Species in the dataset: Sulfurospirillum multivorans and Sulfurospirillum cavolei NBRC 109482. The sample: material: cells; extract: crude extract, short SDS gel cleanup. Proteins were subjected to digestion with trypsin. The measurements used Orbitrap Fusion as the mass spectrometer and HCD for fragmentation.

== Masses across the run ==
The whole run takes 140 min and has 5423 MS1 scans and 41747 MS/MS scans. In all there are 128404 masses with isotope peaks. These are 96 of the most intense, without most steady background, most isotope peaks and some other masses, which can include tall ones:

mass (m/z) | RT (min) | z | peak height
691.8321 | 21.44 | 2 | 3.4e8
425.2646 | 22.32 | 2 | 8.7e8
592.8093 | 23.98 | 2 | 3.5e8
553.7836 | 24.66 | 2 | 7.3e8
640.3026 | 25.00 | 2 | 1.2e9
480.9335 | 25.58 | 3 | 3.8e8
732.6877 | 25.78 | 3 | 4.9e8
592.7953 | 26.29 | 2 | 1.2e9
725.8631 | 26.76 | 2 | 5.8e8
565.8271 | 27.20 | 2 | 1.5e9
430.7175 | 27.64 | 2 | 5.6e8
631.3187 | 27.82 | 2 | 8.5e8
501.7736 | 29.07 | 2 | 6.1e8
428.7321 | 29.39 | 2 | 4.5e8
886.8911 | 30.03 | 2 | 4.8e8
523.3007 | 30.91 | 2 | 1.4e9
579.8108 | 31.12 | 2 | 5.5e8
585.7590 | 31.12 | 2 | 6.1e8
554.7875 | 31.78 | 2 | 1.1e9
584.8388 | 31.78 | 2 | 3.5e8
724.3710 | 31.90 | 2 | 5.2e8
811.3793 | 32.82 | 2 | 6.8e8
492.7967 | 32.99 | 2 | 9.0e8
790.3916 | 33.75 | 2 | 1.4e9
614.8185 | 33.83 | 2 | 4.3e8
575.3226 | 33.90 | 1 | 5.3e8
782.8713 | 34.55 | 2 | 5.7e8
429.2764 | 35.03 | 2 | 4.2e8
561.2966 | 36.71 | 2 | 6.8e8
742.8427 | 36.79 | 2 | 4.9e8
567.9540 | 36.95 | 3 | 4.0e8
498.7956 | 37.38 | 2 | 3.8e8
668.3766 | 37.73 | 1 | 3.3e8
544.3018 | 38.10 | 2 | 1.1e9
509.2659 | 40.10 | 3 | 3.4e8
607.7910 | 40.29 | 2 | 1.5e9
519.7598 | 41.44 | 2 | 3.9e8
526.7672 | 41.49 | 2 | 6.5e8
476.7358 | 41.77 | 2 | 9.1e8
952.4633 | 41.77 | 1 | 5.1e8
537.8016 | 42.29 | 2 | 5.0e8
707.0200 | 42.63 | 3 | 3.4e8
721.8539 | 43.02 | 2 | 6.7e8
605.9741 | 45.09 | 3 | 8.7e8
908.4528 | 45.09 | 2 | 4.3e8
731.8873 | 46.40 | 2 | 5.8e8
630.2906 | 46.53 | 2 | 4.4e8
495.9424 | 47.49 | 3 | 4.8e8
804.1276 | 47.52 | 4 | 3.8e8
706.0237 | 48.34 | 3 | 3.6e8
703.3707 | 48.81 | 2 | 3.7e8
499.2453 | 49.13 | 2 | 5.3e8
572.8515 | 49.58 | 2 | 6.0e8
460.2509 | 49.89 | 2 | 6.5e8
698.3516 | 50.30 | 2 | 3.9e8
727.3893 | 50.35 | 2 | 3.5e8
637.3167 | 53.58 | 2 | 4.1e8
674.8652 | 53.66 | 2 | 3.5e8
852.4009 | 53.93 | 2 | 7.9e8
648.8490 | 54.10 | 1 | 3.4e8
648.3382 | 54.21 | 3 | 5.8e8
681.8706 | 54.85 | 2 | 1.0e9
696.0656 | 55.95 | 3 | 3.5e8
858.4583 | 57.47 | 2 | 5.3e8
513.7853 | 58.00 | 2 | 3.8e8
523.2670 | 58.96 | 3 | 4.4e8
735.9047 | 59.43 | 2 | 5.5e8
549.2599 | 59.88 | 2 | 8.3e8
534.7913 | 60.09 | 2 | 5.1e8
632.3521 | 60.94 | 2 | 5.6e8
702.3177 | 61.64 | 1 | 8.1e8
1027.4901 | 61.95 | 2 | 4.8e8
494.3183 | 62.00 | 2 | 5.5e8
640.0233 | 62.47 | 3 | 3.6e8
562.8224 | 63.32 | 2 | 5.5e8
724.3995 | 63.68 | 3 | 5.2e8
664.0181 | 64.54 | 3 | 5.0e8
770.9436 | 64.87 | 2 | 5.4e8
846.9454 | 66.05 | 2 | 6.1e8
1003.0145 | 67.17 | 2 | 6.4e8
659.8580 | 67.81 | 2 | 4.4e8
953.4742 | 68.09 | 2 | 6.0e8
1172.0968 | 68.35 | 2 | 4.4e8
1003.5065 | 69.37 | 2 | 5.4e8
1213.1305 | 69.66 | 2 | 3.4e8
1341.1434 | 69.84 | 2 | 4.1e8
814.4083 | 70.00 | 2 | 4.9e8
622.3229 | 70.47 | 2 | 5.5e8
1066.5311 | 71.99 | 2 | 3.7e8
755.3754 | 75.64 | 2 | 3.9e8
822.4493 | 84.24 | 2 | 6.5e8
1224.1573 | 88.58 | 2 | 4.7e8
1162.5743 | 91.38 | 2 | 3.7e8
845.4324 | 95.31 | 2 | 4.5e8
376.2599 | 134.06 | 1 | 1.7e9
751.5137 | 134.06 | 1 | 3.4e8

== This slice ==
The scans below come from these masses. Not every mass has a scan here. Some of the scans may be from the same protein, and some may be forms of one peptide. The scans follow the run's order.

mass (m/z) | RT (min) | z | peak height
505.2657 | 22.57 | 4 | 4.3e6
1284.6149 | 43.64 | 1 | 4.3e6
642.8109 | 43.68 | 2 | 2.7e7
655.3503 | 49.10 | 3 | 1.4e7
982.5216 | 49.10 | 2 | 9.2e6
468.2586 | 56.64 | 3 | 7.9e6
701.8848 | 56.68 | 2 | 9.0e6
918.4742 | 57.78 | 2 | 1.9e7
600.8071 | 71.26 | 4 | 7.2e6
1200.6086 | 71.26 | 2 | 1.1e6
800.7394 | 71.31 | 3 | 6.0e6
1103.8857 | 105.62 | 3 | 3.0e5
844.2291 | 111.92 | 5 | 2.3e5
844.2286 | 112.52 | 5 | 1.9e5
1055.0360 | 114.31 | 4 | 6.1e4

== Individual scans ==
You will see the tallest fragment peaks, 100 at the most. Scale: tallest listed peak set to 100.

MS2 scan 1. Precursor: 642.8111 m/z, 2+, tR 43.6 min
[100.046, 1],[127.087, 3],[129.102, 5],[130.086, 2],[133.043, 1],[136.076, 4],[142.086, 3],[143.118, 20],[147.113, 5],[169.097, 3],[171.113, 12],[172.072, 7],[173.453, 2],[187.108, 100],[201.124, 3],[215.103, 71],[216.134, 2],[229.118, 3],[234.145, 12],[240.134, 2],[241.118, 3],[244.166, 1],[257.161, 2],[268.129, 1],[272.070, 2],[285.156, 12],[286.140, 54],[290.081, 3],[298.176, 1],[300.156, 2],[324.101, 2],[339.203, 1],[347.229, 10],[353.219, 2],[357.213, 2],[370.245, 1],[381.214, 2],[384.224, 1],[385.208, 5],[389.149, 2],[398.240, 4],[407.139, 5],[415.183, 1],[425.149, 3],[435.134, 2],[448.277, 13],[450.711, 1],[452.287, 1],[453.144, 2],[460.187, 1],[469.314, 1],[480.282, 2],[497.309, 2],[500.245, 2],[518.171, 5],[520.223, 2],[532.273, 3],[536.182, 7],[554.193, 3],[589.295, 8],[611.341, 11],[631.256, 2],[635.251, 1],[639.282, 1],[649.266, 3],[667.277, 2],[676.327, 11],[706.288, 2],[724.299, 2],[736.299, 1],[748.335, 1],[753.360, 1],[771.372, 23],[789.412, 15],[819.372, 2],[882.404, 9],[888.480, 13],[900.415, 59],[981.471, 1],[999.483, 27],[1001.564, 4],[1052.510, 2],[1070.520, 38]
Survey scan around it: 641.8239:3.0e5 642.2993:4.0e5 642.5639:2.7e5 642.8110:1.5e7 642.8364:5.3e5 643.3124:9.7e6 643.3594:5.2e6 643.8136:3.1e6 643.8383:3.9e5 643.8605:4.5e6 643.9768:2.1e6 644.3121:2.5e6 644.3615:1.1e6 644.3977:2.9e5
Annotation: 147.113 [y1 +K] | 234.145 [y2 +S] | 347.229 [y3 +L] | 448.277 [y4 +T] | 611.341 [y5 +Y] | 771.372 [y6 +C[+57.0215]] | 900.415 [y7 +E] | 450.711 [y7²⁺] | 999.483 [y8 +V] | 500.245 [y8²⁺] | 1070.520 [y9 +A] | 215.103 [b2 +DV] | 286.140 [b3 +A] | 385.208 [b4 +V] | 129.102 [y1-H2O] | 130.086 [y1-NH3] | 216.134 [y2-H2O] | 753.360 [y6-H2O] | 882.404 [y7-H2O] | 981.471 [y8-H2O] | 1052.510 [y9-H2O] | 268.129 [b3-H2O] | 187.108 [a2] | 357.213 [a4] | 143.118 [internal VA-CO] | 171.113 [internal VA] | 201.124 [internal LS] | 229.118 [internal VE] | 272.070 [internal EC[+57.0215]-H2O] | 290.081 [internal EC[+57.0215]] | 300.156 [internal AVE] | 324.101 [internal C[+57.0215]Y] | 389.149 [internal VEC[+57.0215]] | 407.139 [internal C[+57.0215]YT-H2O] | 425.149 [internal C[+57.0215]YT] | 435.134 [internal EC[+57.0215]Y-H2O] | 453.144 [internal EC[+57.0215]Y] | 460.187 [internal AVEC[+57.0215]] | 554.193 [internal EC[+57.0215]YT] | 133.043 [C(cam) immonium] | 136.076 [Y immonium]
Suggested sequence: DVAVEC[+57.0215]YTLSK, very high, 99%
From: Aspartate aminotransferase (SMUL_0229, A0AA86AIW2)
Probably co-isolated: GNLLVLSGPSGSGK [z=2] - 172.072 [b2] | 285.156 [b3] | 398.240 [b4] | 497.309 [b5] | 532.273 [y6] | 589.295 [y7] | 676.327 [y8] | 789.412 [y9] | 888.480 [y10] | 1001.564 [y11]

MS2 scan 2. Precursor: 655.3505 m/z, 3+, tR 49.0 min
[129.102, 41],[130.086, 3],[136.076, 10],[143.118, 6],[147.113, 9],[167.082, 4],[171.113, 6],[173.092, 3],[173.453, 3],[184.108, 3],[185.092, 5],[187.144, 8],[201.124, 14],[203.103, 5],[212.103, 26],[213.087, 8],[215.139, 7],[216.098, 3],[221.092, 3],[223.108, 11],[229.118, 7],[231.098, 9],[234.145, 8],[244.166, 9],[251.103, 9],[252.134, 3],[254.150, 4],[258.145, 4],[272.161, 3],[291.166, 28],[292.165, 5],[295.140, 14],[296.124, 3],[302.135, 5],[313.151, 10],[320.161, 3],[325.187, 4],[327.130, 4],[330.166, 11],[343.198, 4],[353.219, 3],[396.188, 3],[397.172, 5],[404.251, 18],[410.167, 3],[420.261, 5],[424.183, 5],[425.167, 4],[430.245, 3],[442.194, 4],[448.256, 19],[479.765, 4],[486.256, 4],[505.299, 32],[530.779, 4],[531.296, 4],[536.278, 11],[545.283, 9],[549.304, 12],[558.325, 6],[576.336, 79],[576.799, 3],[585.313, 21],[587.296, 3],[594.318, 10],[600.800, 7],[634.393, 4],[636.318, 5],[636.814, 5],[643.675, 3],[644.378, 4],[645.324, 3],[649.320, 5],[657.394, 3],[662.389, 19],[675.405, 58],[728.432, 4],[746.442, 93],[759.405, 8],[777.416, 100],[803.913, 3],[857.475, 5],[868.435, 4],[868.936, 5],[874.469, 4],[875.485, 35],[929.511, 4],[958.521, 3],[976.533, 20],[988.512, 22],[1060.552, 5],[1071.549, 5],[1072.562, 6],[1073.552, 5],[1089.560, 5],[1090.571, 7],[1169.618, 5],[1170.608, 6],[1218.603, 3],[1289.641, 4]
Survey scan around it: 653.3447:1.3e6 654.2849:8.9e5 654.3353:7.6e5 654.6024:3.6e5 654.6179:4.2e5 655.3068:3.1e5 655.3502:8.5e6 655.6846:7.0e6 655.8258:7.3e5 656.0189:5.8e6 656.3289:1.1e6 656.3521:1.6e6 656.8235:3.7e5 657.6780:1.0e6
Annotation: 147.113 [y1 +K] | 234.145 [y2 +S] | 291.166 [y3 +G] | 404.251 [y4 +L] | 505.299 [y5 +T] | 576.336 [y6 +A] | 675.405 [y7 +V] | 746.442 [y8 +A] | 875.485 [y9 +E] | 976.533 [y10 +T] | 1090.571 [y11 +N] | 594.318 [y12²⁺ +P] | 292.165 [b2 +KY] | 448.256 [b4 +GV] | 549.304 [b5 +T] | 662.389 [b6 +L] | 777.416 [b7 +D] | 874.469 [b8 +P] | 988.512 [b9 +N] | 1089.560 [b10 +T] | 545.283 [b10²⁺] | 1218.603 [b11 +E] | 1289.641 [b12 +A] | 645.324 [b12²⁺] | 129.102 [y1-H2O] | 130.086 [y1-NH3] | 558.325 [y6-H2O] | 657.394 [y7-H2O] | 728.432 [y8-H2O] | 857.475 [y9-H2O] | 958.521 [y10-H2O] | 479.765 [y10-H2O²⁺] | 1072.562 [y11-H2O] | 1073.552 [y11-NH3] | 1169.618 [y12-H2O] | 1170.608 [y12-NH3] | 585.313 [y12-H2O²⁺] | 430.245 [b4-H2O] | 531.296 [b5-H2O] | 644.378 [b6-H2O] | 759.405 [b7-H2O] | 1071.549 [b10-H2O] | 536.278 [b10-H2O²⁺] | 600.800 [b11-H2O²⁺] | 636.318 [b12-H2O²⁺] | 636.814 [b12-NH3²⁺] | 420.261 [a4] | 634.393 [a6] | 143.118 [internal AV-CO] | 171.113 [internal AV] | 173.092 [internal AT] | 184.108 [internal PN-CO] | 185.092 [internal DP-CO] | 187.144 [internal TL-CO] | 201.124 [internal VT] | 203.103 [internal TE-CO] | 212.103 [internal PN] | 213.087 [internal DP] | 215.139 [internal TL] | 216.098 [internal NT] | 221.092 [internal YG] | 229.118 [internal LD] | 231.098 [internal TE] | 254.150 [internal VAT-H2O] | 258.145 [internal GVT] | 272.161 [internal VAT] | 295.140 [internal PNT-H2O] | 302.135 [internal TEA] | 313.151 [internal PNT] | 320.161 [internal YGV] | 327.130 [internal DPN] | 330.166 [internal TLD] | 343.198 [internal AVAT] | 442.194 [internal PNTE] | 136.076 [Y immonium]
Suggested sequence: KYGVTLDPNTEAVATLGSK, very high, 99%
From: Aspartate aminotransferase (SMUL_0229, A0AA86AIW2)

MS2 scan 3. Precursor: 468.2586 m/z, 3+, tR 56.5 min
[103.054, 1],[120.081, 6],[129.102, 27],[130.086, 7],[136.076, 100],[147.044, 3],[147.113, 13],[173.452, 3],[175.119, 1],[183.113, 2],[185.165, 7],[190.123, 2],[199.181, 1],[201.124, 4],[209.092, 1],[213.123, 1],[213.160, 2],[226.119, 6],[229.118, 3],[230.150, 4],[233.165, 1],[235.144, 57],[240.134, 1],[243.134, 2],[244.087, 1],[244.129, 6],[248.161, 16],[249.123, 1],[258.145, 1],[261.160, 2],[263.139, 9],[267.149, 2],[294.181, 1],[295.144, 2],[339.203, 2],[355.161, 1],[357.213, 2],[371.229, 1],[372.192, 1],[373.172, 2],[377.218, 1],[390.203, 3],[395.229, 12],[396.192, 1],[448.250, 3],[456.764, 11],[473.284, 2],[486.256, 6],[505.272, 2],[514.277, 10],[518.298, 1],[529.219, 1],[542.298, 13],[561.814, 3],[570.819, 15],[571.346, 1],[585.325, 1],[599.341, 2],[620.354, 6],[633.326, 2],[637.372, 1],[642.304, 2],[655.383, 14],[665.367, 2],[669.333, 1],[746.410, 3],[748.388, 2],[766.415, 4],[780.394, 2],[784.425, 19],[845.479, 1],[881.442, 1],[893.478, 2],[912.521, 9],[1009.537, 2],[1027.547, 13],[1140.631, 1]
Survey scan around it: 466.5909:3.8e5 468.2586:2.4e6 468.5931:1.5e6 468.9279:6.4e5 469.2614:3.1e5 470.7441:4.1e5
Annotation: 147.113 [y1 +K] | 248.161 [y2 +T] | 395.229 [y3 +F] | 542.298 [y4 +F] | 655.383 [y5 +L] | 784.425 [y6 +E] | 912.521 [y7 +K] | 456.764 [y7²⁺] | 1027.547 [y8 +D] | 514.277 [y8²⁺] | 1140.631 [y9 +L] | 570.819 [y9²⁺] | 620.354 [y10²⁺ +V] | 263.139 [b2 +YV] | 748.388 [b6] | 129.102 [y1-H2O] | 130.086 [y1-NH3] | 230.150 [y2-H2O] | 377.218 [y3-H2O] | 637.372 [y5-H2O] | 766.415 [y6-H2O] | 448.250 [y7-NH3²⁺] | 1009.537 [y8-H2O] | 505.272 [y8-H2O²⁺] | 561.814 [y9-H2O²⁺] | 235.144 [a2] | 185.165 [internal VL-CO] | 201.124 [internal LD-CO] | 213.160 [internal VL] | 229.118 [internal LD] | 233.165 [internal LF-CO] | 240.134 [internal KE-H2O] | 243.134 [internal EL] | 244.129 [internal DK] | 249.123 [internal FT] | 258.145 [internal KE] | 261.160 [internal LF] | 267.149 [internal FF-CO] | 295.144 [internal FF] | 355.161 [internal DKE-H2O] | 357.213 [internal LDK] | 371.229 [internal KEL] | 372.192 [internal ELF-H2O] | 373.172 [internal DKE] | 390.203 [internal ELF] | 396.192 [internal FFT] | 486.256 [internal LDKE] | 518.298 [internal KELF] | 120.081 [F immonium] | 136.076 [Y immonium]
Suggested sequence: YVLDKELFFTK, very high, 99%
From: Aspartate aminotransferase (SMUL_0229, A0AA86AIW2)

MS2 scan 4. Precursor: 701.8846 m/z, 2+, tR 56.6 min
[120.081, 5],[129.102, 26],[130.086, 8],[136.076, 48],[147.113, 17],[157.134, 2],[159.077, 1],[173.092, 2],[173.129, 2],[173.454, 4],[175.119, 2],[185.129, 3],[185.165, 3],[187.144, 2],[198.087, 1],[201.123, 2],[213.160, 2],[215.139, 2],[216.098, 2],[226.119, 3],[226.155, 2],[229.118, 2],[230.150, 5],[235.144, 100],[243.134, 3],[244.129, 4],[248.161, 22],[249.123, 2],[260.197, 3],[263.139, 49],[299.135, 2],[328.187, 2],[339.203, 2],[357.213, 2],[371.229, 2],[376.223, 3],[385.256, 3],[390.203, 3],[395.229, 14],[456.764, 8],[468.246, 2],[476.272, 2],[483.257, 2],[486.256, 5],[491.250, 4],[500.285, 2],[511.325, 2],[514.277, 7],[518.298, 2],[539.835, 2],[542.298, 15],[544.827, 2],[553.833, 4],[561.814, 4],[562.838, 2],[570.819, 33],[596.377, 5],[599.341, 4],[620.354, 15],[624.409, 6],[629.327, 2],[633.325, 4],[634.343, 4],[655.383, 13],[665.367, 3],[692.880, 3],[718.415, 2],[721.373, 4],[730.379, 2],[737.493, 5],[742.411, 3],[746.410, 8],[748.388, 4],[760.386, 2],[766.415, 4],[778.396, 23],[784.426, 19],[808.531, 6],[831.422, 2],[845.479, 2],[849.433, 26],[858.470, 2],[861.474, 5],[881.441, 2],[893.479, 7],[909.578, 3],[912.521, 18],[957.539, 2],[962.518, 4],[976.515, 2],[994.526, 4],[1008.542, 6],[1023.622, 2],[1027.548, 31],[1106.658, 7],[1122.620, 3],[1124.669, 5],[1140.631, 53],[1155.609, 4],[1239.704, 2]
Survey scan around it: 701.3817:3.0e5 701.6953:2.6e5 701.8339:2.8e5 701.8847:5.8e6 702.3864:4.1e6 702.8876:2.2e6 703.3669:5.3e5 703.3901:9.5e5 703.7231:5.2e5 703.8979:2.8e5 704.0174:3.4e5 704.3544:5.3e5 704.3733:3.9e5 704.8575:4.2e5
Same neutral mass as scan 3, in a different charge state and at about the same time. Recurring here: scan 3's y6, y7, y7²⁺, y8, y8²⁺, y9, y9²⁺ and y10²⁺.
Annotation: 147.113 [y1 +K] | 248.161 [y2 +T] | 395.229 [y3 +F] | 542.298 [y4 +F] | 655.383 [y5 +L] | 784.426 [y6 +E] | 912.521 [y7 +K] | 456.764 [y7²⁺] | 1027.548 [y8 +D] | 514.277 [y8²⁺] | 1140.631 [y9 +L] | 570.819 [y9²⁺] | 1239.704 [y10 +V] | 620.354 [y10²⁺] | 263.139 [b2 +YV] | 376.223 [b3 +L] | 491.250 [b4 +D] | 748.388 [b6 +KE] | 861.474 [b7 +L] | 1008.542 [b8 +F] | 1155.609 [b9 +F] | 129.102 [y1-H2O] | 130.086 [y1-NH3] | 230.150 [y2-H2O] | 766.415 [y6-H2O] | 1122.620 [y9-H2O] | 561.814 [y9-H2O²⁺] | 730.379 [b6-H2O] | 235.144 [a2] | 692.880 [p-H2O²⁺] | 185.165 [internal VL-CO] | 201.123 [internal LD-CO] | 213.160 [internal VL] | 215.139 [internal EL-CO] | 229.118 [internal LD] | 243.134 [internal EL] | 244.129 [internal DK] | 249.123 [internal FT] | 328.187 [internal VLD] | 357.213 [internal LDK] | 371.229 [internal KEL] | 390.203 [internal ELF] | 486.256 [internal LDKE] | 518.298 [internal KELF] | 120.081 [F immonium] | 136.076 [Y immonium]
Suggested sequence: YVLDKELFFTK, very high, 99%
From: Aspartate aminotransferase (SMUL_0229, A0AA86AIW2)

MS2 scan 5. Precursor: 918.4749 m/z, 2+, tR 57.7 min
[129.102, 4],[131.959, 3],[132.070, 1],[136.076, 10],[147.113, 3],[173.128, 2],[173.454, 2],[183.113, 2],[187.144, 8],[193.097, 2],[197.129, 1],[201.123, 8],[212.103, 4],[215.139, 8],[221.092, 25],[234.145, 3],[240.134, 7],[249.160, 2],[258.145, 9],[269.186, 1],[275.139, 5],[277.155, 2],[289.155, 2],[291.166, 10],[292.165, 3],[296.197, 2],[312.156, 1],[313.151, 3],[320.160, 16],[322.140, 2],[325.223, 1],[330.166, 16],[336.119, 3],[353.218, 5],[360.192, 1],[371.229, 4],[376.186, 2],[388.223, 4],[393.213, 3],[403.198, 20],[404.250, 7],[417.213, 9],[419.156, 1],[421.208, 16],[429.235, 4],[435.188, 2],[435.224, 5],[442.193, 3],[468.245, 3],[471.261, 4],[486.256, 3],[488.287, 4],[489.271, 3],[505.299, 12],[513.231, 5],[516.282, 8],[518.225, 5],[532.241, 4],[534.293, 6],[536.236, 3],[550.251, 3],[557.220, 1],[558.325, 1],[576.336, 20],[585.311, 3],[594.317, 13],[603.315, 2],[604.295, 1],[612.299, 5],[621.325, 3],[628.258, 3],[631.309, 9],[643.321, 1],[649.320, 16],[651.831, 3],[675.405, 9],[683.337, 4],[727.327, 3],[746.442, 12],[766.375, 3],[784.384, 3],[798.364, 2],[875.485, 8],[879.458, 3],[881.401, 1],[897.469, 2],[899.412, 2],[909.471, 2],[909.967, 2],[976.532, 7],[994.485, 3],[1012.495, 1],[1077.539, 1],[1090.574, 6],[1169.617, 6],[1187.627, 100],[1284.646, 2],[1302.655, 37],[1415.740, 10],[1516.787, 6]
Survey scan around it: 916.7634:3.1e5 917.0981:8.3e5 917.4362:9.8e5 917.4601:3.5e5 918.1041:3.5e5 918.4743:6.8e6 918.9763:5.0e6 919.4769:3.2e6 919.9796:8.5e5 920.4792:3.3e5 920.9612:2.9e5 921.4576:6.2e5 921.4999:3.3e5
Relative to scan 2, the neutral mass is about 128.09 Da lighter. Recurring here: scan 2's y5, y6, y7, y8, y9, y10, y11 and y12²⁺. Shifted by that mass: that scan's b4 to 320.160 (b3 here), b5 to 421.208 (b4 here), b6 to 534.293 (b5 here), b7 to 649.320 (b6 here).
Annotation: 147.113 [y1 +K] | 234.145 [y2 +S] | 291.166 [y3 +G] | 404.250 [y4 +L] | 505.299 [y5 +T] | 576.336 [y6 +A] | 675.405 [y7 +V] | 746.442 [y8 +A] | 875.485 [y9 +E] | 976.532 [y10 +T] | 1090.574 [y11 +N] | 1187.627 [y12 +P] | 594.317 [y12²⁺] | 1302.655 [y13 +D] | 651.831 [y13²⁺] | 1415.740 [y14 +L] | 1516.787 [y15 +T] | 221.092 [b2 +YG] | 320.160 [b3 +V] | 421.208 [b4 +T] | 534.293 [b5 +L] | 649.320 [b6 +D] | 129.102 [y1-H2O] | 558.325 [y6-H2O] | 1169.617 [y12-H2O] | 585.311 [y12-H2O²⁺] | 1284.646 [y13-H2O] | 643.321 [y13-NH3²⁺] | 403.198 [b4-H2O] | 516.282 [b5-H2O] | 631.309 [b6-H2O] | 193.097 [a2] | 292.165 [a3] | 393.213 [a4] | 621.325 [a6] | 909.471 [p-H2O²⁺] | 909.967 [p-NH3²⁺] | 173.128 [internal VT-CO] | 183.113 [internal VT-H2O] | 187.144 [internal TL-CO] | 197.129 [internal TL-H2O] | 201.123 [internal VT] | 212.103 [internal PN] | 215.139 [internal TL] | 240.134 [internal GVT-H2O] | 258.145 [internal GVT] | 312.156 [internal TLD-H2O] | 313.151 [internal PNT] | 330.166 [internal TLD] | 371.229 [internal GVTL] | 429.235 [internal VTLD] | 442.193 [internal PNTE] | 513.231 [internal PNTEA] | 612.299 [internal PNTEAV] | 136.076 [Y immonium]
Suggested sequence: YGVTLDPNTEAVATLGSK, very high, 99%
From: Aspartate aminotransferase (SMUL_0229, A0AA86AIW2)

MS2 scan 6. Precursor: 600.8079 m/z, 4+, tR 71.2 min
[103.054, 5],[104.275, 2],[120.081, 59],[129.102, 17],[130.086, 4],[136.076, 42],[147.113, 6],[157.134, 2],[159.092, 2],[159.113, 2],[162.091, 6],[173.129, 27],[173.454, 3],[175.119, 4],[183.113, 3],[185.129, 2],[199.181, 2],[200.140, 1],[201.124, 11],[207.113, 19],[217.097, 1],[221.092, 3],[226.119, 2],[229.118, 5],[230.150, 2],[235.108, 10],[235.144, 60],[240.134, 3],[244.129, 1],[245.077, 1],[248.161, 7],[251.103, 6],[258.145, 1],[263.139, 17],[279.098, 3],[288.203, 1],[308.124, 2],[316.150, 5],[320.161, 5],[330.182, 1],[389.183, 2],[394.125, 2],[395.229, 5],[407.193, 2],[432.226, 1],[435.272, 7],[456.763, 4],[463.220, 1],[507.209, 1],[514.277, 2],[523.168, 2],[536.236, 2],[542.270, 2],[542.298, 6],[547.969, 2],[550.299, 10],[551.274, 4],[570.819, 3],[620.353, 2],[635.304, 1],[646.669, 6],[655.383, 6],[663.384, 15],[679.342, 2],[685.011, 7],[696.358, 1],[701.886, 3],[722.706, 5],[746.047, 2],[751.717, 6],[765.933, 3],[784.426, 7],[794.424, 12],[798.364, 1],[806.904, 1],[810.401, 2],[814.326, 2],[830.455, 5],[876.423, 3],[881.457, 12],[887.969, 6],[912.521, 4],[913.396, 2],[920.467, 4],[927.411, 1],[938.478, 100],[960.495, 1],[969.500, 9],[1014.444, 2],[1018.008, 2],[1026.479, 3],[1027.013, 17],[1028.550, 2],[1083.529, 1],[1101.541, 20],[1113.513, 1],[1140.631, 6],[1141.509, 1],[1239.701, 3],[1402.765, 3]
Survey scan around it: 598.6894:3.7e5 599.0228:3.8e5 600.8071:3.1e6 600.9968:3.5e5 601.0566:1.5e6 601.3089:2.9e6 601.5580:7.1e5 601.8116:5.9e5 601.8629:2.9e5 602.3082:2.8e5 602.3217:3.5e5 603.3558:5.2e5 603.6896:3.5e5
Against scan 4, the neutral mass is about 997.45 Da heavier. The peaks in common include scan 4's y6, y7, y7²⁺, y8²⁺, y9, y9²⁺, y10 and y10²⁺.
Annotation: 147.113 [y1 +K] | 248.161 [y2 +T] | 395.229 [y3 +F] | 542.298 [y4 +F] | 655.383 [y5 +L] | 784.426 [y6 +E] | 912.521 [y7 +K] | 456.763 [y7²⁺] | 514.277 [y8²⁺ +D] | 1140.631 [y9 +L] | 570.819 [y9²⁺] | 1239.701 [y10 +V] | 620.353 [y10²⁺] | 1402.765 [y11 +Y] | 701.886 [y11²⁺] | 765.933 [y12²⁺ +K] | 830.455 [y13²⁺ +E] | 887.969 [y14²⁺ +D] | 969.500 [y15²⁺ +Y] | 646.669 [y15³⁺] | 1027.013 [y16²⁺ +D] | 685.011 [y16³⁺] | 722.706 [y17³⁺ +L] | 751.717 [y18³⁺ +S] | 235.108 [b2 +FS] | 463.220 [b4 +LD] | 129.102 [y1-H2O] | 130.086 [y1-NH3] | 230.150 [y2-H2O] | 263.139 [y4-NH3²⁺] | 960.495 [y15-H2O²⁺] | 1018.008 [y16-H2O²⁺] | 217.097 [b2-H2O] | 330.182 [b3-H2O] | 207.113 [a2] | 173.129 [internal SL-CO] | 183.113 [internal SL-H2O] | 201.124 [internal SL] | 229.118 [internal LD] | 240.134 [internal EK-H2O] | 244.129 [internal DK] | 245.077 [internal DE] | 251.103 [internal DY-CO] | 258.145 [internal EK] | 279.098 [internal DY] | 316.150 [internal SLD] | 394.125 [internal DYD] | 507.209 [internal LDYD] | 523.168 [internal DYDE] | 536.236 [internal YDEK] | 120.081 [F immonium] | 136.076 [Y immonium]
Suggested sequence: FSLDYDEKYVLDKELFFTK, very high, 99%
From: Aspartate aminotransferase (SMUL_0229, A0AA86AIW2)

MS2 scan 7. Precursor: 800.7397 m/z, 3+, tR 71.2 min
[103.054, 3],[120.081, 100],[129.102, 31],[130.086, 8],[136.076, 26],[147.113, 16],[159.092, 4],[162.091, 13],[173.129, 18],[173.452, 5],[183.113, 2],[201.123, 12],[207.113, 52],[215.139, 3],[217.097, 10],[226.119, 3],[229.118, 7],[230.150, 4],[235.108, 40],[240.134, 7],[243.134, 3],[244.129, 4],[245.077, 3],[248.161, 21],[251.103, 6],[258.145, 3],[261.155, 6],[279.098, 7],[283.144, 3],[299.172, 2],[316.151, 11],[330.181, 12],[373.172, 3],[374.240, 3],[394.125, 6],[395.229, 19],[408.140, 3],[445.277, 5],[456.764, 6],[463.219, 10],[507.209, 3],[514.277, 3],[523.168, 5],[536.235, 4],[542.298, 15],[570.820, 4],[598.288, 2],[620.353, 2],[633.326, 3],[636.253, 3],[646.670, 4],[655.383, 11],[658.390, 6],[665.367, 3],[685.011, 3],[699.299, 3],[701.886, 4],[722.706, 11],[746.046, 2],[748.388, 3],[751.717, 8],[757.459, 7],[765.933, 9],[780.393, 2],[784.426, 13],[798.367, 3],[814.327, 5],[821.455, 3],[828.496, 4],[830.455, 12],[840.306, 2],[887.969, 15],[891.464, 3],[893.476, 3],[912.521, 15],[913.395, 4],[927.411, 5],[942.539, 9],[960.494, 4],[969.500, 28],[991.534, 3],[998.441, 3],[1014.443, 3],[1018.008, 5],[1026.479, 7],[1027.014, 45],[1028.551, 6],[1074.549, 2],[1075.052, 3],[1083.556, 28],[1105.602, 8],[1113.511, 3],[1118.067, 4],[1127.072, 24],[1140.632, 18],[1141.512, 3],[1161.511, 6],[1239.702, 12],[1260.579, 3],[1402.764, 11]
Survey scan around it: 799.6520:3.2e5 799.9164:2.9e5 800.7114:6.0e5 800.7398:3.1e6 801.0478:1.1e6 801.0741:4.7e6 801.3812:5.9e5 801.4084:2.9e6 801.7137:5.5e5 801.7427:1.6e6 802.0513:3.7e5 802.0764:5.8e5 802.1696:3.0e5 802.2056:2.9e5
Same neutral mass as scan 6, in a different charge state and at about the same time. The peaks in common include that scan's y12²⁺, y13²⁺, y14²⁺, y15²⁺, y16²⁺, y16³⁺, y17³⁺ and y18³⁺.
Annotation: 147.113 [y1 +K] | 248.161 [y2 +T] | 395.229 [y3 +F] | 542.298 [y4 +F] | 655.383 [y5 +L] | 784.426 [y6 +E] | 912.521 [y7 +K] | 456.764 [y7²⁺] | 514.277 [y8²⁺ +D] | 1140.632 [y9 +L] | 570.820 [y9²⁺] | 1239.702 [y10 +V] | 620.353 [y10²⁺] | 1402.764 [y11 +Y] | 701.886 [y11²⁺] | 765.933 [y12²⁺ +K] | 830.455 [y13²⁺ +E] | 887.969 [y14²⁺ +D] | 969.500 [y15²⁺ +Y] | 1027.014 [y16²⁺ +D] | 685.011 [y16³⁺] | 1083.556 [y17²⁺ +L] | 722.706 [y17³⁺] | 1127.072 [y18²⁺ +S] | 751.717 [y18³⁺] | 235.108 [b2 +FS] | 463.219 [b4 +LD] | 998.441 [b8] | 1161.511 [b9 +Y] | 1260.579 [b10 +V] | 129.102 [y1-H2O] | 130.086 [y1-NH3] | 230.150 [y2-H2O] | 821.455 [y13-H2O²⁺] | 960.494 [y15-H2O²⁺] | 1018.008 [y16-H2O²⁺] | 1074.549 [y17-H2O²⁺] | 1075.052 [y17-NH3²⁺] | 1118.067 [y18-H2O²⁺] | 217.097 [b2-H2O] | 330.181 [b3-H2O] | 207.113 [a2] | 173.129 [internal SL-CO] | 183.113 [internal SL-H2O] | 201.123 [internal SL] | 215.139 [internal EL-CO] | 229.118 [internal LD] | 240.134 [internal EK-H2O] | 243.134 [internal EL] | 244.129 [internal DK] | 245.077 [internal DE] | 251.103 [internal DY-CO] | 258.145 [internal EK] | 279.098 [internal DY] | 316.151 [internal SLD] | 373.172 [internal DEK] | 394.125 [internal DYD] | 408.140 [internal YDE] | 507.209 [internal LDYD] | 523.168 [internal DYDE] | 536.235 [internal YDEK] | 120.081 [F immonium] | 136.076 [Y immonium]
Suggested sequence: FSLDYDEKYVLDKELFFTK, very high, 99%
From: Aspartate aminotransferase (SMUL_0229, A0AA86AIW2)
Probably co-isolated: SSTSM[+15.9949]SADGPMNLYNAVNVAINK [z=3] - 261.155 [y2] | 374.240 [y3] | 445.277 [y4] | 658.390 [y6] | 757.459 [y7] | 828.496 [y8] | 840.306 [b9] | 942.539 [y9] | 1105.602 [y10]

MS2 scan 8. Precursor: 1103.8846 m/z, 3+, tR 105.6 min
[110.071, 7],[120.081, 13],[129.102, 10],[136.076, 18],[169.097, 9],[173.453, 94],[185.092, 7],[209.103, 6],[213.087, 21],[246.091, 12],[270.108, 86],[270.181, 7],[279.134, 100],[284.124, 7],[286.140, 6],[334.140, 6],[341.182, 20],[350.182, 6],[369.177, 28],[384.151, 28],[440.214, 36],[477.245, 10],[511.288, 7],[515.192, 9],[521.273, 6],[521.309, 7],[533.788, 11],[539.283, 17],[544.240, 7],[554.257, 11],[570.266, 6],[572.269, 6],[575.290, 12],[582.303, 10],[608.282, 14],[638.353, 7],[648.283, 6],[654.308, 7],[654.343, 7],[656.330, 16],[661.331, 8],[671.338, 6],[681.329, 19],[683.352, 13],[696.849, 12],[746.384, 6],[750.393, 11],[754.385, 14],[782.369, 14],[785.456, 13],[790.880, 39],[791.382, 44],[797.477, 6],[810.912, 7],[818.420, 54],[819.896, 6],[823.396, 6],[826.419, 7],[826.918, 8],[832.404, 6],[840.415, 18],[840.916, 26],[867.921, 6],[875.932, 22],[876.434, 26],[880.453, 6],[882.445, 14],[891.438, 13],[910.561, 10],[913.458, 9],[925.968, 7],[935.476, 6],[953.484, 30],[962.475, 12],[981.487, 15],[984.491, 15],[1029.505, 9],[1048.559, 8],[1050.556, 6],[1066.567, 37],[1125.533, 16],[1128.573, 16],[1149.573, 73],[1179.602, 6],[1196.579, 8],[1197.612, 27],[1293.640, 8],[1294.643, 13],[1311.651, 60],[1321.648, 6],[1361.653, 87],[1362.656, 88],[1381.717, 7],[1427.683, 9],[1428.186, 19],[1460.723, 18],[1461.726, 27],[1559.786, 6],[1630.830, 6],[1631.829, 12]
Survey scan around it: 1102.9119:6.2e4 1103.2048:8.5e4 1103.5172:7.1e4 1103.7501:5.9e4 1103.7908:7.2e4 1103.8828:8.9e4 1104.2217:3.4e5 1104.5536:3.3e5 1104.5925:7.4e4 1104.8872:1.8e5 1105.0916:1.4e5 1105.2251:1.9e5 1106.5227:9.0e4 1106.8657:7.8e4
Annotation: 608.282 [y5] | 818.420 [y7 +PI] | 981.487 [y8 +Y] | 1149.573 [y10 +PA] | 575.290 [y10²⁺] | 1361.653 [y12 +PD] | 681.329 [y12²⁺] | 1460.723 [y13 +V] | 1559.786 [y14 +V] | 1630.830 [y15 +A] | 334.140 [b3 +EGF] | 570.266 [b5 +VH] | 683.352 [b6 +L] | 754.385 [b7 +A] | 882.445 [b8 +Q] | 953.484 [b9 +A] | 477.245 [b9²⁺] | 1066.567 [b10 +I] | 533.788 [b10²⁺] | 1197.612 [b11 +M] | 1311.651 [b12 +N] | 656.330 [b12²⁺] | 790.880 [b15²⁺ +PGD] | 840.415 [b16²⁺ +V] | 875.932 [b17²⁺ +A] | 935.476 [b9-H2O] | 1048.559 [b10-H2O] | 1179.602 [b11-H2O] | 1293.640 [b12-H2O] | 782.369 [b15-NH3²⁺] | 270.108 [internal PGD] | 270.181 [internal VAV] | 284.124 [internal DPA] | 286.140 [internal DVA] | 369.177 [internal PGDV] | 384.151 [internal NPGD] | 440.214 [internal PGDVA] | 539.283 [internal PGDVAV] | 544.240 [internal PDPAY] | 582.303 [internal PIHAY] | 110.071 [H immonium] | 120.081 [F immonium] | 136.076 [Y immonium] | 791.382 [b15²⁺ isotope] | 840.916 [b16²⁺ isotope] | 876.434 [b17²⁺ isotope] | 1362.656 [y12 isotope] | 1461.726 [y13 isotope]
Suggested sequence: EGFVHLAQAIMNPGDVAVVPDPAYPIHAYAF, very high, 99%
From: Aspartate aminotransferase (SMUL_0229, A0AA86AIW2)

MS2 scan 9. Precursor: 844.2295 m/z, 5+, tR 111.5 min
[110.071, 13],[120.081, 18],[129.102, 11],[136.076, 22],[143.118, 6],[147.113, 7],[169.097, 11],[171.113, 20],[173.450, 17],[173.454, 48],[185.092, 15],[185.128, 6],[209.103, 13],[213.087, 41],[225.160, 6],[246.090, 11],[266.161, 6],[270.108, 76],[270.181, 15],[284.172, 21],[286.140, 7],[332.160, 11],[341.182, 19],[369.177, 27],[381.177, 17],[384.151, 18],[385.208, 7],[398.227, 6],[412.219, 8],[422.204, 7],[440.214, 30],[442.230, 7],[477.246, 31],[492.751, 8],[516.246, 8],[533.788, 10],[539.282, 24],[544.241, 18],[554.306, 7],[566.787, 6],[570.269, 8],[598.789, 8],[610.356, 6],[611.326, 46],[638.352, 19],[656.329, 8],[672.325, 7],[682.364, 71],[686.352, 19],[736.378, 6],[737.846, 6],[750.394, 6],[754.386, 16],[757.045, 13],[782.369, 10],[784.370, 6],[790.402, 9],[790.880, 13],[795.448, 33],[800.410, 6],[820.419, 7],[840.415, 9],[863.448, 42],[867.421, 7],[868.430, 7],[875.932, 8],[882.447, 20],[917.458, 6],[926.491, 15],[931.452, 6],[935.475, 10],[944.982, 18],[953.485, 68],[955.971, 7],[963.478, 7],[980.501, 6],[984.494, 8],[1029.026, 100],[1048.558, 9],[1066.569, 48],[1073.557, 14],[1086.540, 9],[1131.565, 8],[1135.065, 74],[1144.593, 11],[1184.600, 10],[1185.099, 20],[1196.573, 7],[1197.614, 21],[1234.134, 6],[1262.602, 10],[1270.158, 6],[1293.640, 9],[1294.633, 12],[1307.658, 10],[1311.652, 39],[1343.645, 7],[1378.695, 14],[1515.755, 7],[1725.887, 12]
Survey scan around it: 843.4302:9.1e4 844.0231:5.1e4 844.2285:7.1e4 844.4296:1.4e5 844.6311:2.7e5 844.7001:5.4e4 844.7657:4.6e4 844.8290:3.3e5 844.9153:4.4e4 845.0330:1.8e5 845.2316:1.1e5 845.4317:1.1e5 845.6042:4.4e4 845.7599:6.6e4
Compared with scan 8, the neutral mass is about 907.48 Da heavier. Shared peaks include that scan's b10, b10²⁺, b11, b12, b12²⁺, b15²⁺, b16²⁺ and b17²⁺. Shifted by that mass, divided by the ion's charge: that scan's y5 to 1515.755 (y14 here), y7 to 1725.887 (y16 here), y10²⁺ to 1029.026 (y19²⁺ here), y12²⁺ to 1135.065 (y21²⁺ here).
Annotation: 147.113 [y1 +K] | 284.172 [y2 +H] | 554.306 [y5 +GNV] | 611.326 [y6 +G] | 682.364 [y7 +A] | 795.448 [y8 +I] | 398.227 [y8²⁺] | 926.491 [y9 +M] | 1073.557 [y10 +F] | 1144.593 [y11 +A] | 1307.658 [y12 +Y] | 1378.695 [y13 +A] | 1515.755 [y14 +H] | 1725.887 [y16 +PI] | 863.448 [y16²⁺] | 944.982 [y17²⁺ +Y] | 980.501 [y18²⁺ +A] | 1029.026 [y19²⁺ +P] | 686.352 [y19³⁺] | 1086.540 [y20²⁺ +D] | 1135.065 [y21²⁺ +P] | 757.045 [y21³⁺] | 1184.600 [y22²⁺ +V] | 1234.134 [y23²⁺ +V] | 570.269 [b5] | 754.386 [b7 +LA] | 882.447 [b8 +Q] | 953.485 [b9 +A] | 477.246 [b9²⁺] | 1066.569 [b10 +I] | 533.788 [b10²⁺] | 1197.614 [b11 +M] | 1311.652 [b12 +N] | 656.329 [b12²⁺] | 790.880 [b15²⁺ +PGD] | 840.415 [b16²⁺ +V] | 875.932 [b17²⁺ +A] | 129.102 [y1-H2O] | 266.161 [y2-H2O] | 736.378 [b7-H2O] | 935.475 [b9-H2O] | 1048.558 [b10-H2O] | 1293.640 [b12-H2O] | 1294.633 [b12-NH3] | 782.369 [b15-NH3²⁺] | 867.421 [b17-NH3²⁺] | 143.118 [internal VA-CO] | 169.097 [internal PA] | 171.113 [internal VA] | 185.092 [internal PD-CO] | 185.128 [internal LA] | 209.103 [internal HA] | 213.087 [internal PD] | 246.090 [internal MN] | 270.108 [internal PGD] | 270.181 [internal VAV] | 286.140 [internal DVA] | 332.160 [internal PAY] | 369.177 [internal PGDV] | 381.177 [internal PDPA] | 384.151 [internal NPGD] | 385.208 [internal DVAV] | 440.214 [internal PGDVA] | 539.282 [internal PGDVAV] | 544.241 [internal PDPAY] | 110.071 [H immonium] | 120.081 [F immonium] | 136.076 [Y immonium] | 1185.099 [y22²⁺ isotope]
Suggested sequence: EGFVHLAQAIMNPGDVAVVPDPAYPIHAYAFMIAGGNVHK, very high, 99%
From: Aspartate aminotransferase (SMUL_0229, A0AA86AIW2)

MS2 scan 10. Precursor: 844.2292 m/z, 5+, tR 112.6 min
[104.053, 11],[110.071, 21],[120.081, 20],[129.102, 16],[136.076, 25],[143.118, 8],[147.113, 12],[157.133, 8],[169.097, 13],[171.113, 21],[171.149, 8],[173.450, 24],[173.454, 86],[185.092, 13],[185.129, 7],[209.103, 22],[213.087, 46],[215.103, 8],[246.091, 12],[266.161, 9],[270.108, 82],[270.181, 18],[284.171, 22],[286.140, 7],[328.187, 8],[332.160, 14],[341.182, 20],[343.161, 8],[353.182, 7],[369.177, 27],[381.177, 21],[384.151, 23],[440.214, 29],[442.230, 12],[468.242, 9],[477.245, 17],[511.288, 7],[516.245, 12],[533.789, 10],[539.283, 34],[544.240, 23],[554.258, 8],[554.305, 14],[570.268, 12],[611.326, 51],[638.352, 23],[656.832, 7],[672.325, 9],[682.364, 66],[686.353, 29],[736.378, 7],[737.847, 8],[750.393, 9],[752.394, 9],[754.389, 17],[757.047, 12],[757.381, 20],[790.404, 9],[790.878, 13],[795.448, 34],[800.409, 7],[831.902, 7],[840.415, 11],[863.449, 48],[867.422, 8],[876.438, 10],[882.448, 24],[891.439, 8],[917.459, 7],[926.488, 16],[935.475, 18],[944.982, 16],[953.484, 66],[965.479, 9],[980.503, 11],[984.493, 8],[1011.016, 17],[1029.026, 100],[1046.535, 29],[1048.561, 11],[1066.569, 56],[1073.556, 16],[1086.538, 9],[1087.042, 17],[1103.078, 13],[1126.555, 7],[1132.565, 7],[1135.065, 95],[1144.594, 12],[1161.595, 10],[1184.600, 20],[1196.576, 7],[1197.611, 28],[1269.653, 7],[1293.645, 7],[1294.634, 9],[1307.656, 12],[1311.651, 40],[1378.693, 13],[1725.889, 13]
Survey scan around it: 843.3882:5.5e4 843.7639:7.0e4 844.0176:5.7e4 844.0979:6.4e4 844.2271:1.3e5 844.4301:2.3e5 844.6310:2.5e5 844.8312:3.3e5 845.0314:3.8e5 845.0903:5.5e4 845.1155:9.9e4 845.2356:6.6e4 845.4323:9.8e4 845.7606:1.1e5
The same precursor as scan 9. Recurring here: scan 9's y17²⁺, y18²⁺, y19²⁺, y19³⁺, y20²⁺, y21²⁺, y21³⁺ and y22²⁺.
Annotation: 147.113 [y1 +K] | 284.171 [y2 +H] | 554.305 [y5 +GNV] | 611.326 [y6 +G] | 682.364 [y7 +A] | 795.448 [y8 +I] | 926.488 [y9 +M] | 1073.556 [y10 +F] | 1144.594 [y11 +A] | 1307.656 [y12 +Y] | 1378.693 [y13 +A] | 1725.889 [y16 +PIH] | 863.449 [y16²⁺] | 944.982 [y17²⁺ +Y] | 980.503 [y18²⁺ +A] | 1029.026 [y19²⁺ +P] | 686.353 [y19³⁺] | 1086.538 [y20²⁺ +D] | 1135.065 [y21²⁺ +P] | 757.047 [y21³⁺] | 1184.600 [y22²⁺ +V] | 1269.653 [y24²⁺ +AV] | 570.268 [b5] | 754.389 [b7 +LA] | 882.448 [b8 +Q] | 953.484 [b9 +A] | 477.245 [b9²⁺] | 1066.569 [b10 +I] | 533.789 [b10²⁺] | 1197.611 [b11 +M] | 1311.651 [b12 +N] | 790.878 [b15²⁺ +PGD] | 840.415 [b16²⁺ +V] | 129.102 [y1-H2O] | 266.161 [y2-H2O] | 1126.555 [y21-NH3²⁺] | 736.378 [b7-H2O] | 935.475 [b9-H2O] | 468.242 [b9-H2O²⁺] | 1048.561 [b10-H2O] | 1293.645 [b12-H2O] | 1294.634 [b12-NH3] | 831.902 [b16-NH3²⁺] | 867.422 [b17-NH3²⁺] | 143.118 [internal VA-CO] | 157.133 [internal LA-CO] | 169.097 [internal PA] | 171.113 [internal VA] | 185.092 [internal PD-CO] | 185.129 [internal LA] | 209.103 [internal HA] | 213.087 [internal PD] | 215.103 [internal DV] | 246.091 [internal MN] | 270.108 [internal PGD] | 270.181 [internal VAV] | 286.140 [internal DVA] | 332.160 [internal PAY] | 343.161 [internal GDVA] | 369.177 [internal PGDV] | 381.177 [internal PDPA] | 384.151 [internal NPGD] | 440.214 [internal PGDVA] | 539.283 [internal PGDVAV] | 544.240 [internal PDPAY] | 104.053 [M immonium] | 110.071 [H immonium] | 120.081 [F immonium] | 136.076 [Y immonium] | 757.381 [y21³⁺ isotope] | 1087.042 [y20²⁺ isotope]
Suggested sequence: EGFVHLAQAIMNPGDVAVVPDPAYPIHAYAFMIAGGNVHK, very high, 99%
From: Aspartate aminotransferase (SMUL_0229, A0AA86AIW2)

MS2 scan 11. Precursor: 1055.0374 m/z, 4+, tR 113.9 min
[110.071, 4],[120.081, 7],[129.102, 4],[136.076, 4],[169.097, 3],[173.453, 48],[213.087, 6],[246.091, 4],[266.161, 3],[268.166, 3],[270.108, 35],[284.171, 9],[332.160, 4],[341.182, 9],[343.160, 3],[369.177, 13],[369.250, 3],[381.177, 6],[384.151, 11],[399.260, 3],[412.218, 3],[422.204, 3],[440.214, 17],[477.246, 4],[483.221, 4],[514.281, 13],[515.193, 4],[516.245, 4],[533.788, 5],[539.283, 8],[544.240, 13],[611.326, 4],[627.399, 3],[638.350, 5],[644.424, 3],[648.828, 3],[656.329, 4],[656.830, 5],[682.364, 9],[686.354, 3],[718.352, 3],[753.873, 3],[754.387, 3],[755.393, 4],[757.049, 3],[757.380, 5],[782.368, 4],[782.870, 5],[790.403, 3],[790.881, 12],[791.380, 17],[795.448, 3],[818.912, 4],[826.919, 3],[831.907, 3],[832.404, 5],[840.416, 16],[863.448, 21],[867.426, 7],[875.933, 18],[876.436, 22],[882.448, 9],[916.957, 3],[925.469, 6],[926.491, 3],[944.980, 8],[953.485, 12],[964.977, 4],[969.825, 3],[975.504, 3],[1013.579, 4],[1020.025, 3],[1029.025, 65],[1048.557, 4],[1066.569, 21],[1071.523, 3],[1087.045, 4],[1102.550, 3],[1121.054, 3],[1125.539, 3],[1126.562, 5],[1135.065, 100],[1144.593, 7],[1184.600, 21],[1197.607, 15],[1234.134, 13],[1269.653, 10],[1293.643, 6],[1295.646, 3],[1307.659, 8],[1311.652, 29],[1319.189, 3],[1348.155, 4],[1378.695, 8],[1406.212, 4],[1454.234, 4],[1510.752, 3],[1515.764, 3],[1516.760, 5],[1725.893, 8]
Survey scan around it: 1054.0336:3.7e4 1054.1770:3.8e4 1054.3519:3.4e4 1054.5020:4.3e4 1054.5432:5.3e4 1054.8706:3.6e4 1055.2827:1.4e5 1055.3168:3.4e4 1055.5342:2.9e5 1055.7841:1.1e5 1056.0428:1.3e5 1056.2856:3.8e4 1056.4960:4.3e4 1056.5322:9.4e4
Same neutral mass as scan 9, at another charge, but 2 min later. Shared peaks include that scan's y16²⁺, y17²⁺, y19²⁺, y19³⁺, y21²⁺, y21³⁺, y22²⁺ and y23²⁺.
Annotation: 284.171 [y2 +HK] | 611.326 [y6] | 682.364 [y7 +A] | 795.448 [y8 +I] | 926.491 [y9 +M] | 1144.593 [y11 +AF] | 1307.659 [y12 +Y] | 1378.695 [y13 +A] | 1515.764 [y14 +H] | 1725.893 [y16 +PI] | 863.448 [y16²⁺] | 944.980 [y17²⁺ +Y] | 1029.025 [y19²⁺ +PA] | 686.354 [y19³⁺] | 1135.065 [y21²⁺ +PD] | 757.049 [y21³⁺] | 1184.600 [y22²⁺ +V] | 1234.134 [y23²⁺ +V] | 1269.653 [y24²⁺ +A] | 1319.189 [y25²⁺ +V] | 1510.752 [y29²⁺] | 754.387 [b7] | 882.448 [b8 +Q] | 953.485 [b9 +A] | 477.246 [b9²⁺] | 1066.569 [b10 +I] | 533.788 [b10²⁺] | 1197.607 [b11 +M] | 1311.652 [b12 +N] | 656.329 [b12²⁺] | 790.881 [b15²⁺ +PGD] | 840.416 [b16²⁺ +V] | 875.933 [b17²⁺ +A] | 925.469 [b18²⁺ +V] | 129.102 [y1-H2O] | 266.161 [y2-H2O] | 1126.562 [y21-NH3²⁺] | 1048.557 [b10-H2O] | 1293.643 [b12-H2O] | 782.368 [b15-NH3²⁺] | 831.907 [b16-NH3²⁺] | 867.426 [b17-NH3²⁺] | 916.957 [b18-NH3²⁺] | 1121.054 [b22-NH3²⁺] | 169.097 [internal PA] | 213.087 [internal PD] | 246.091 [internal MN] | 270.108 [internal PGD] | 332.160 [internal PAY] | 343.160 [internal GDVA] | 369.177 [internal PGDV] | 369.250 [internal VAVV] | 381.177 [internal PDPA] | 384.151 [internal NPGD] | 440.214 [internal PGDVA] | 539.283 [internal PGDVAV] | 544.240 [internal PDPAY] | 110.071 [H immonium] | 120.081 [F immonium] | 136.076 [Y immonium] | 656.830 [b12²⁺ isotope] | 757.380 [y21³⁺ isotope] | 782.870 [b15-NH3²⁺ isotope] | 791.380 [b15²⁺ isotope] | 832.404 [b16-NH3²⁺ isotope] | 876.436 [b17²⁺ isotope] | 1516.760 [y14 isotope]
Suggested sequence: EGFVHLAQAIMNPGDVAVVPDPAYPIHAYAFMIAGGNVHK, very high, 99%
From: Aspartate aminotransferase (SMUL_0229, A0AA86AIW2)

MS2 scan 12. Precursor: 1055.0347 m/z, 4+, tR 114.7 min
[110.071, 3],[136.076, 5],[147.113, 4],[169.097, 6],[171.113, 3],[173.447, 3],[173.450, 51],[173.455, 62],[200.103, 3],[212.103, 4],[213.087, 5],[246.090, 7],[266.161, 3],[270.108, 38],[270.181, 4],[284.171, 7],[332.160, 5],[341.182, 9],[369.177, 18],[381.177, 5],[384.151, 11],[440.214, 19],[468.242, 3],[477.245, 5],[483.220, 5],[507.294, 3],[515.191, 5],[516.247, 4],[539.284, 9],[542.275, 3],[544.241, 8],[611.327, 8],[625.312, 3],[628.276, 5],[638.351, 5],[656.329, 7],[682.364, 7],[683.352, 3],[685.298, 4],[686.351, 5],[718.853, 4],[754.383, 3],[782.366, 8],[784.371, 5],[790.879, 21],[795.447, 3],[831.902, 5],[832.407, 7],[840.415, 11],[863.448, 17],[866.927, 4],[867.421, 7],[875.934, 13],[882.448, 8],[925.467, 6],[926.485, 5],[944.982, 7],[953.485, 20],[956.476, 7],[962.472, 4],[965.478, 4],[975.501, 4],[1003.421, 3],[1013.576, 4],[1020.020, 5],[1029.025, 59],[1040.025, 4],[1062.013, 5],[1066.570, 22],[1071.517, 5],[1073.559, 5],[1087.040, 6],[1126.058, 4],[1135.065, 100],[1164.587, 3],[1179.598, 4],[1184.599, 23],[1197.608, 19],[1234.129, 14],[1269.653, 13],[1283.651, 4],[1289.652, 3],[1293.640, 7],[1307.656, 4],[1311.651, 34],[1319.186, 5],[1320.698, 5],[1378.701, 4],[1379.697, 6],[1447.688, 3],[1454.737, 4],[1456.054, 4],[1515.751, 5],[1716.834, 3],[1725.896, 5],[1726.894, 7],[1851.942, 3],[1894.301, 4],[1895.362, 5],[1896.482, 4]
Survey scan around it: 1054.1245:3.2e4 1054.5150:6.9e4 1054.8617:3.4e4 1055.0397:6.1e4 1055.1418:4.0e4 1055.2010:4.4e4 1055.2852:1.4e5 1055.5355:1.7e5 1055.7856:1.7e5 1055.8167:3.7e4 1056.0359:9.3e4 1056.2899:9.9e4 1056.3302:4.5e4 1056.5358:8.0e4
The same neutral mass as scan 10, in a different charge state, but 2 min later. The peaks in common include that scan's y16, y16²⁺, y17²⁺, y19²⁺, y19³⁺, y21²⁺, y22²⁺ and y24²⁺.
Annotation: 147.113 [y1 +K] | 284.171 [y2 +H] | 611.327 [y6] | 682.364 [y7 +A] | 795.447 [y8 +I] | 926.485 [y9 +M] | 1073.559 [y10 +F] | 1307.656 [y12 +YA] | 1378.701 [y13 +A] | 1515.751 [y14 +H] | 1725.896 [y16 +PI] | 863.448 [y16²⁺] | 944.982 [y17²⁺ +Y] | 1029.025 [y19²⁺ +PA] | 686.351 [y19³⁺] | 1135.065 [y21²⁺ +PD] | 1184.599 [y22²⁺ +V] | 1234.129 [y23²⁺ +V] | 1269.653 [y24²⁺ +A] | 1319.186 [y25²⁺ +V] | 683.352 [b6] | 754.383 [b7 +A] | 882.448 [b8 +Q] | 953.485 [b9 +A] | 477.245 [b9²⁺] | 1066.570 [b10 +I] | 1197.608 [b11 +M] | 1311.651 [b12 +N] | 656.329 [b12²⁺] | 790.879 [b15²⁺ +PGD] | 840.415 [b16²⁺ +V] | 875.934 [b17²⁺ +A] | 925.467 [b18²⁺ +V] | 266.161 [y2-H2O] | 1126.058 [y21-H2O²⁺] | 468.242 [b9-H2O²⁺] | 1179.598 [b11-H2O] | 1293.640 [b12-H2O] | 782.366 [b15-NH3²⁺] | 831.902 [b16-NH3²⁺] | 866.927 [b17-H2O²⁺] | 867.421 [b17-NH3²⁺] | 1283.651 [a12] | 169.097 [internal PA] | 171.113 [internal VA] | 200.103 [internal AQ] | 212.103 [internal NP] | 213.087 [internal PD] | 246.090 [internal MN] | 270.108 [internal PGD] | 270.181 [internal VAV] | 332.160 [internal PAY] | 369.177 [internal PGDV] | 381.177 [internal PDPA] | 384.151 [internal NPGD] | 440.214 [internal PGDVA] | 539.284 [internal PGDVAV] | 544.241 [internal PDPAY] | 110.071 [H immonium] | 136.076 [Y immonium] | 832.407 [b16-NH3²⁺ isotope] | 1379.697 [y13 isotope] | 1726.894 [y16 isotope]
Suggested sequence: EGFVHLAQAIMNPGDVAVVPDPAYPIHAYAFMIAGGNVHK, very high, 99%
From: Aspartate aminotransferase (SMUL_0229, A0AA86AIW2)

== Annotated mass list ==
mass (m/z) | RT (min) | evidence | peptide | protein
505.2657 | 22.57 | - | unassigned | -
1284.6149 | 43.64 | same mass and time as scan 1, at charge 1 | DVAVEC[+57.0215]YTLSK | Aspartate aminotransferase (A0AA86AIW2)
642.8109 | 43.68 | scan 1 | DVAVEC[+57.0215]YTLSK | Aspartate aminotransferase (A0AA86AIW2)
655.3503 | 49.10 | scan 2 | KYGVTLDPNTEAVATLGSK | Aspartate aminotransferase (A0AA86AIW2)
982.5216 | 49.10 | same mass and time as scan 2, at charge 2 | KYGVTLDPNTEAVATLGSK | Aspartate aminotransferase (A0AA86AIW2)
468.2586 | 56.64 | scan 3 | YVLDKELFFTK | Aspartate aminotransferase (A0AA86AIW2)
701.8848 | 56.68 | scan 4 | YVLDKELFFTK | Aspartate aminotransferase (A0AA86AIW2)
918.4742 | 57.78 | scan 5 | YGVTLDPNTEAVATLGSK | Aspartate aminotransferase (A0AA86AIW2)
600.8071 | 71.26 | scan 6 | FSLDYDEKYVLDKELFFTK | Aspartate aminotransferase (A0AA86AIW2)
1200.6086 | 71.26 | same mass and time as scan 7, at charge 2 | FSLDYDEKYVLDKELFFTK | Aspartate aminotransferase (A0AA86AIW2)
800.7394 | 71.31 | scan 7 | FSLDYDEKYVLDKELFFTK | Aspartate aminotransferase (A0AA86AIW2)
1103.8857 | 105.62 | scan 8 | EGFVHLAQAIMNPGDVAVVPDPAYPIHAYAF | Aspartate aminotransferase (A0AA86AIW2)
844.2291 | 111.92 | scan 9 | EGFVHLAQAIMNPGDVAVVPDPAYPIHAYAFMIAGGNVHK | Aspartate aminotransferase (A0AA86AIW2)
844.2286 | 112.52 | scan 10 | EGFVHLAQAIMNPGDVAVVPDPAYPIHAYAFMIAGGNVHK | Aspartate aminotransferase (A0AA86AIW2)
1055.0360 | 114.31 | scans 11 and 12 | EGFVHLAQAIMNPGDVAVVPDPAYPIHAYAFMIAGGNVHK | Aspartate aminotransferase (A0AA86AIW2)

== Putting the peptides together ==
- Scans 1, 2, 3, 4, 5, 6, 7, 8, 9, 10, 11 and 12: 7 peptides of Aspartate aminotransferase (SMUL_0229, A0AA86AIW2). These scans cover residues 87-164 and 238-248 of its 403 residues.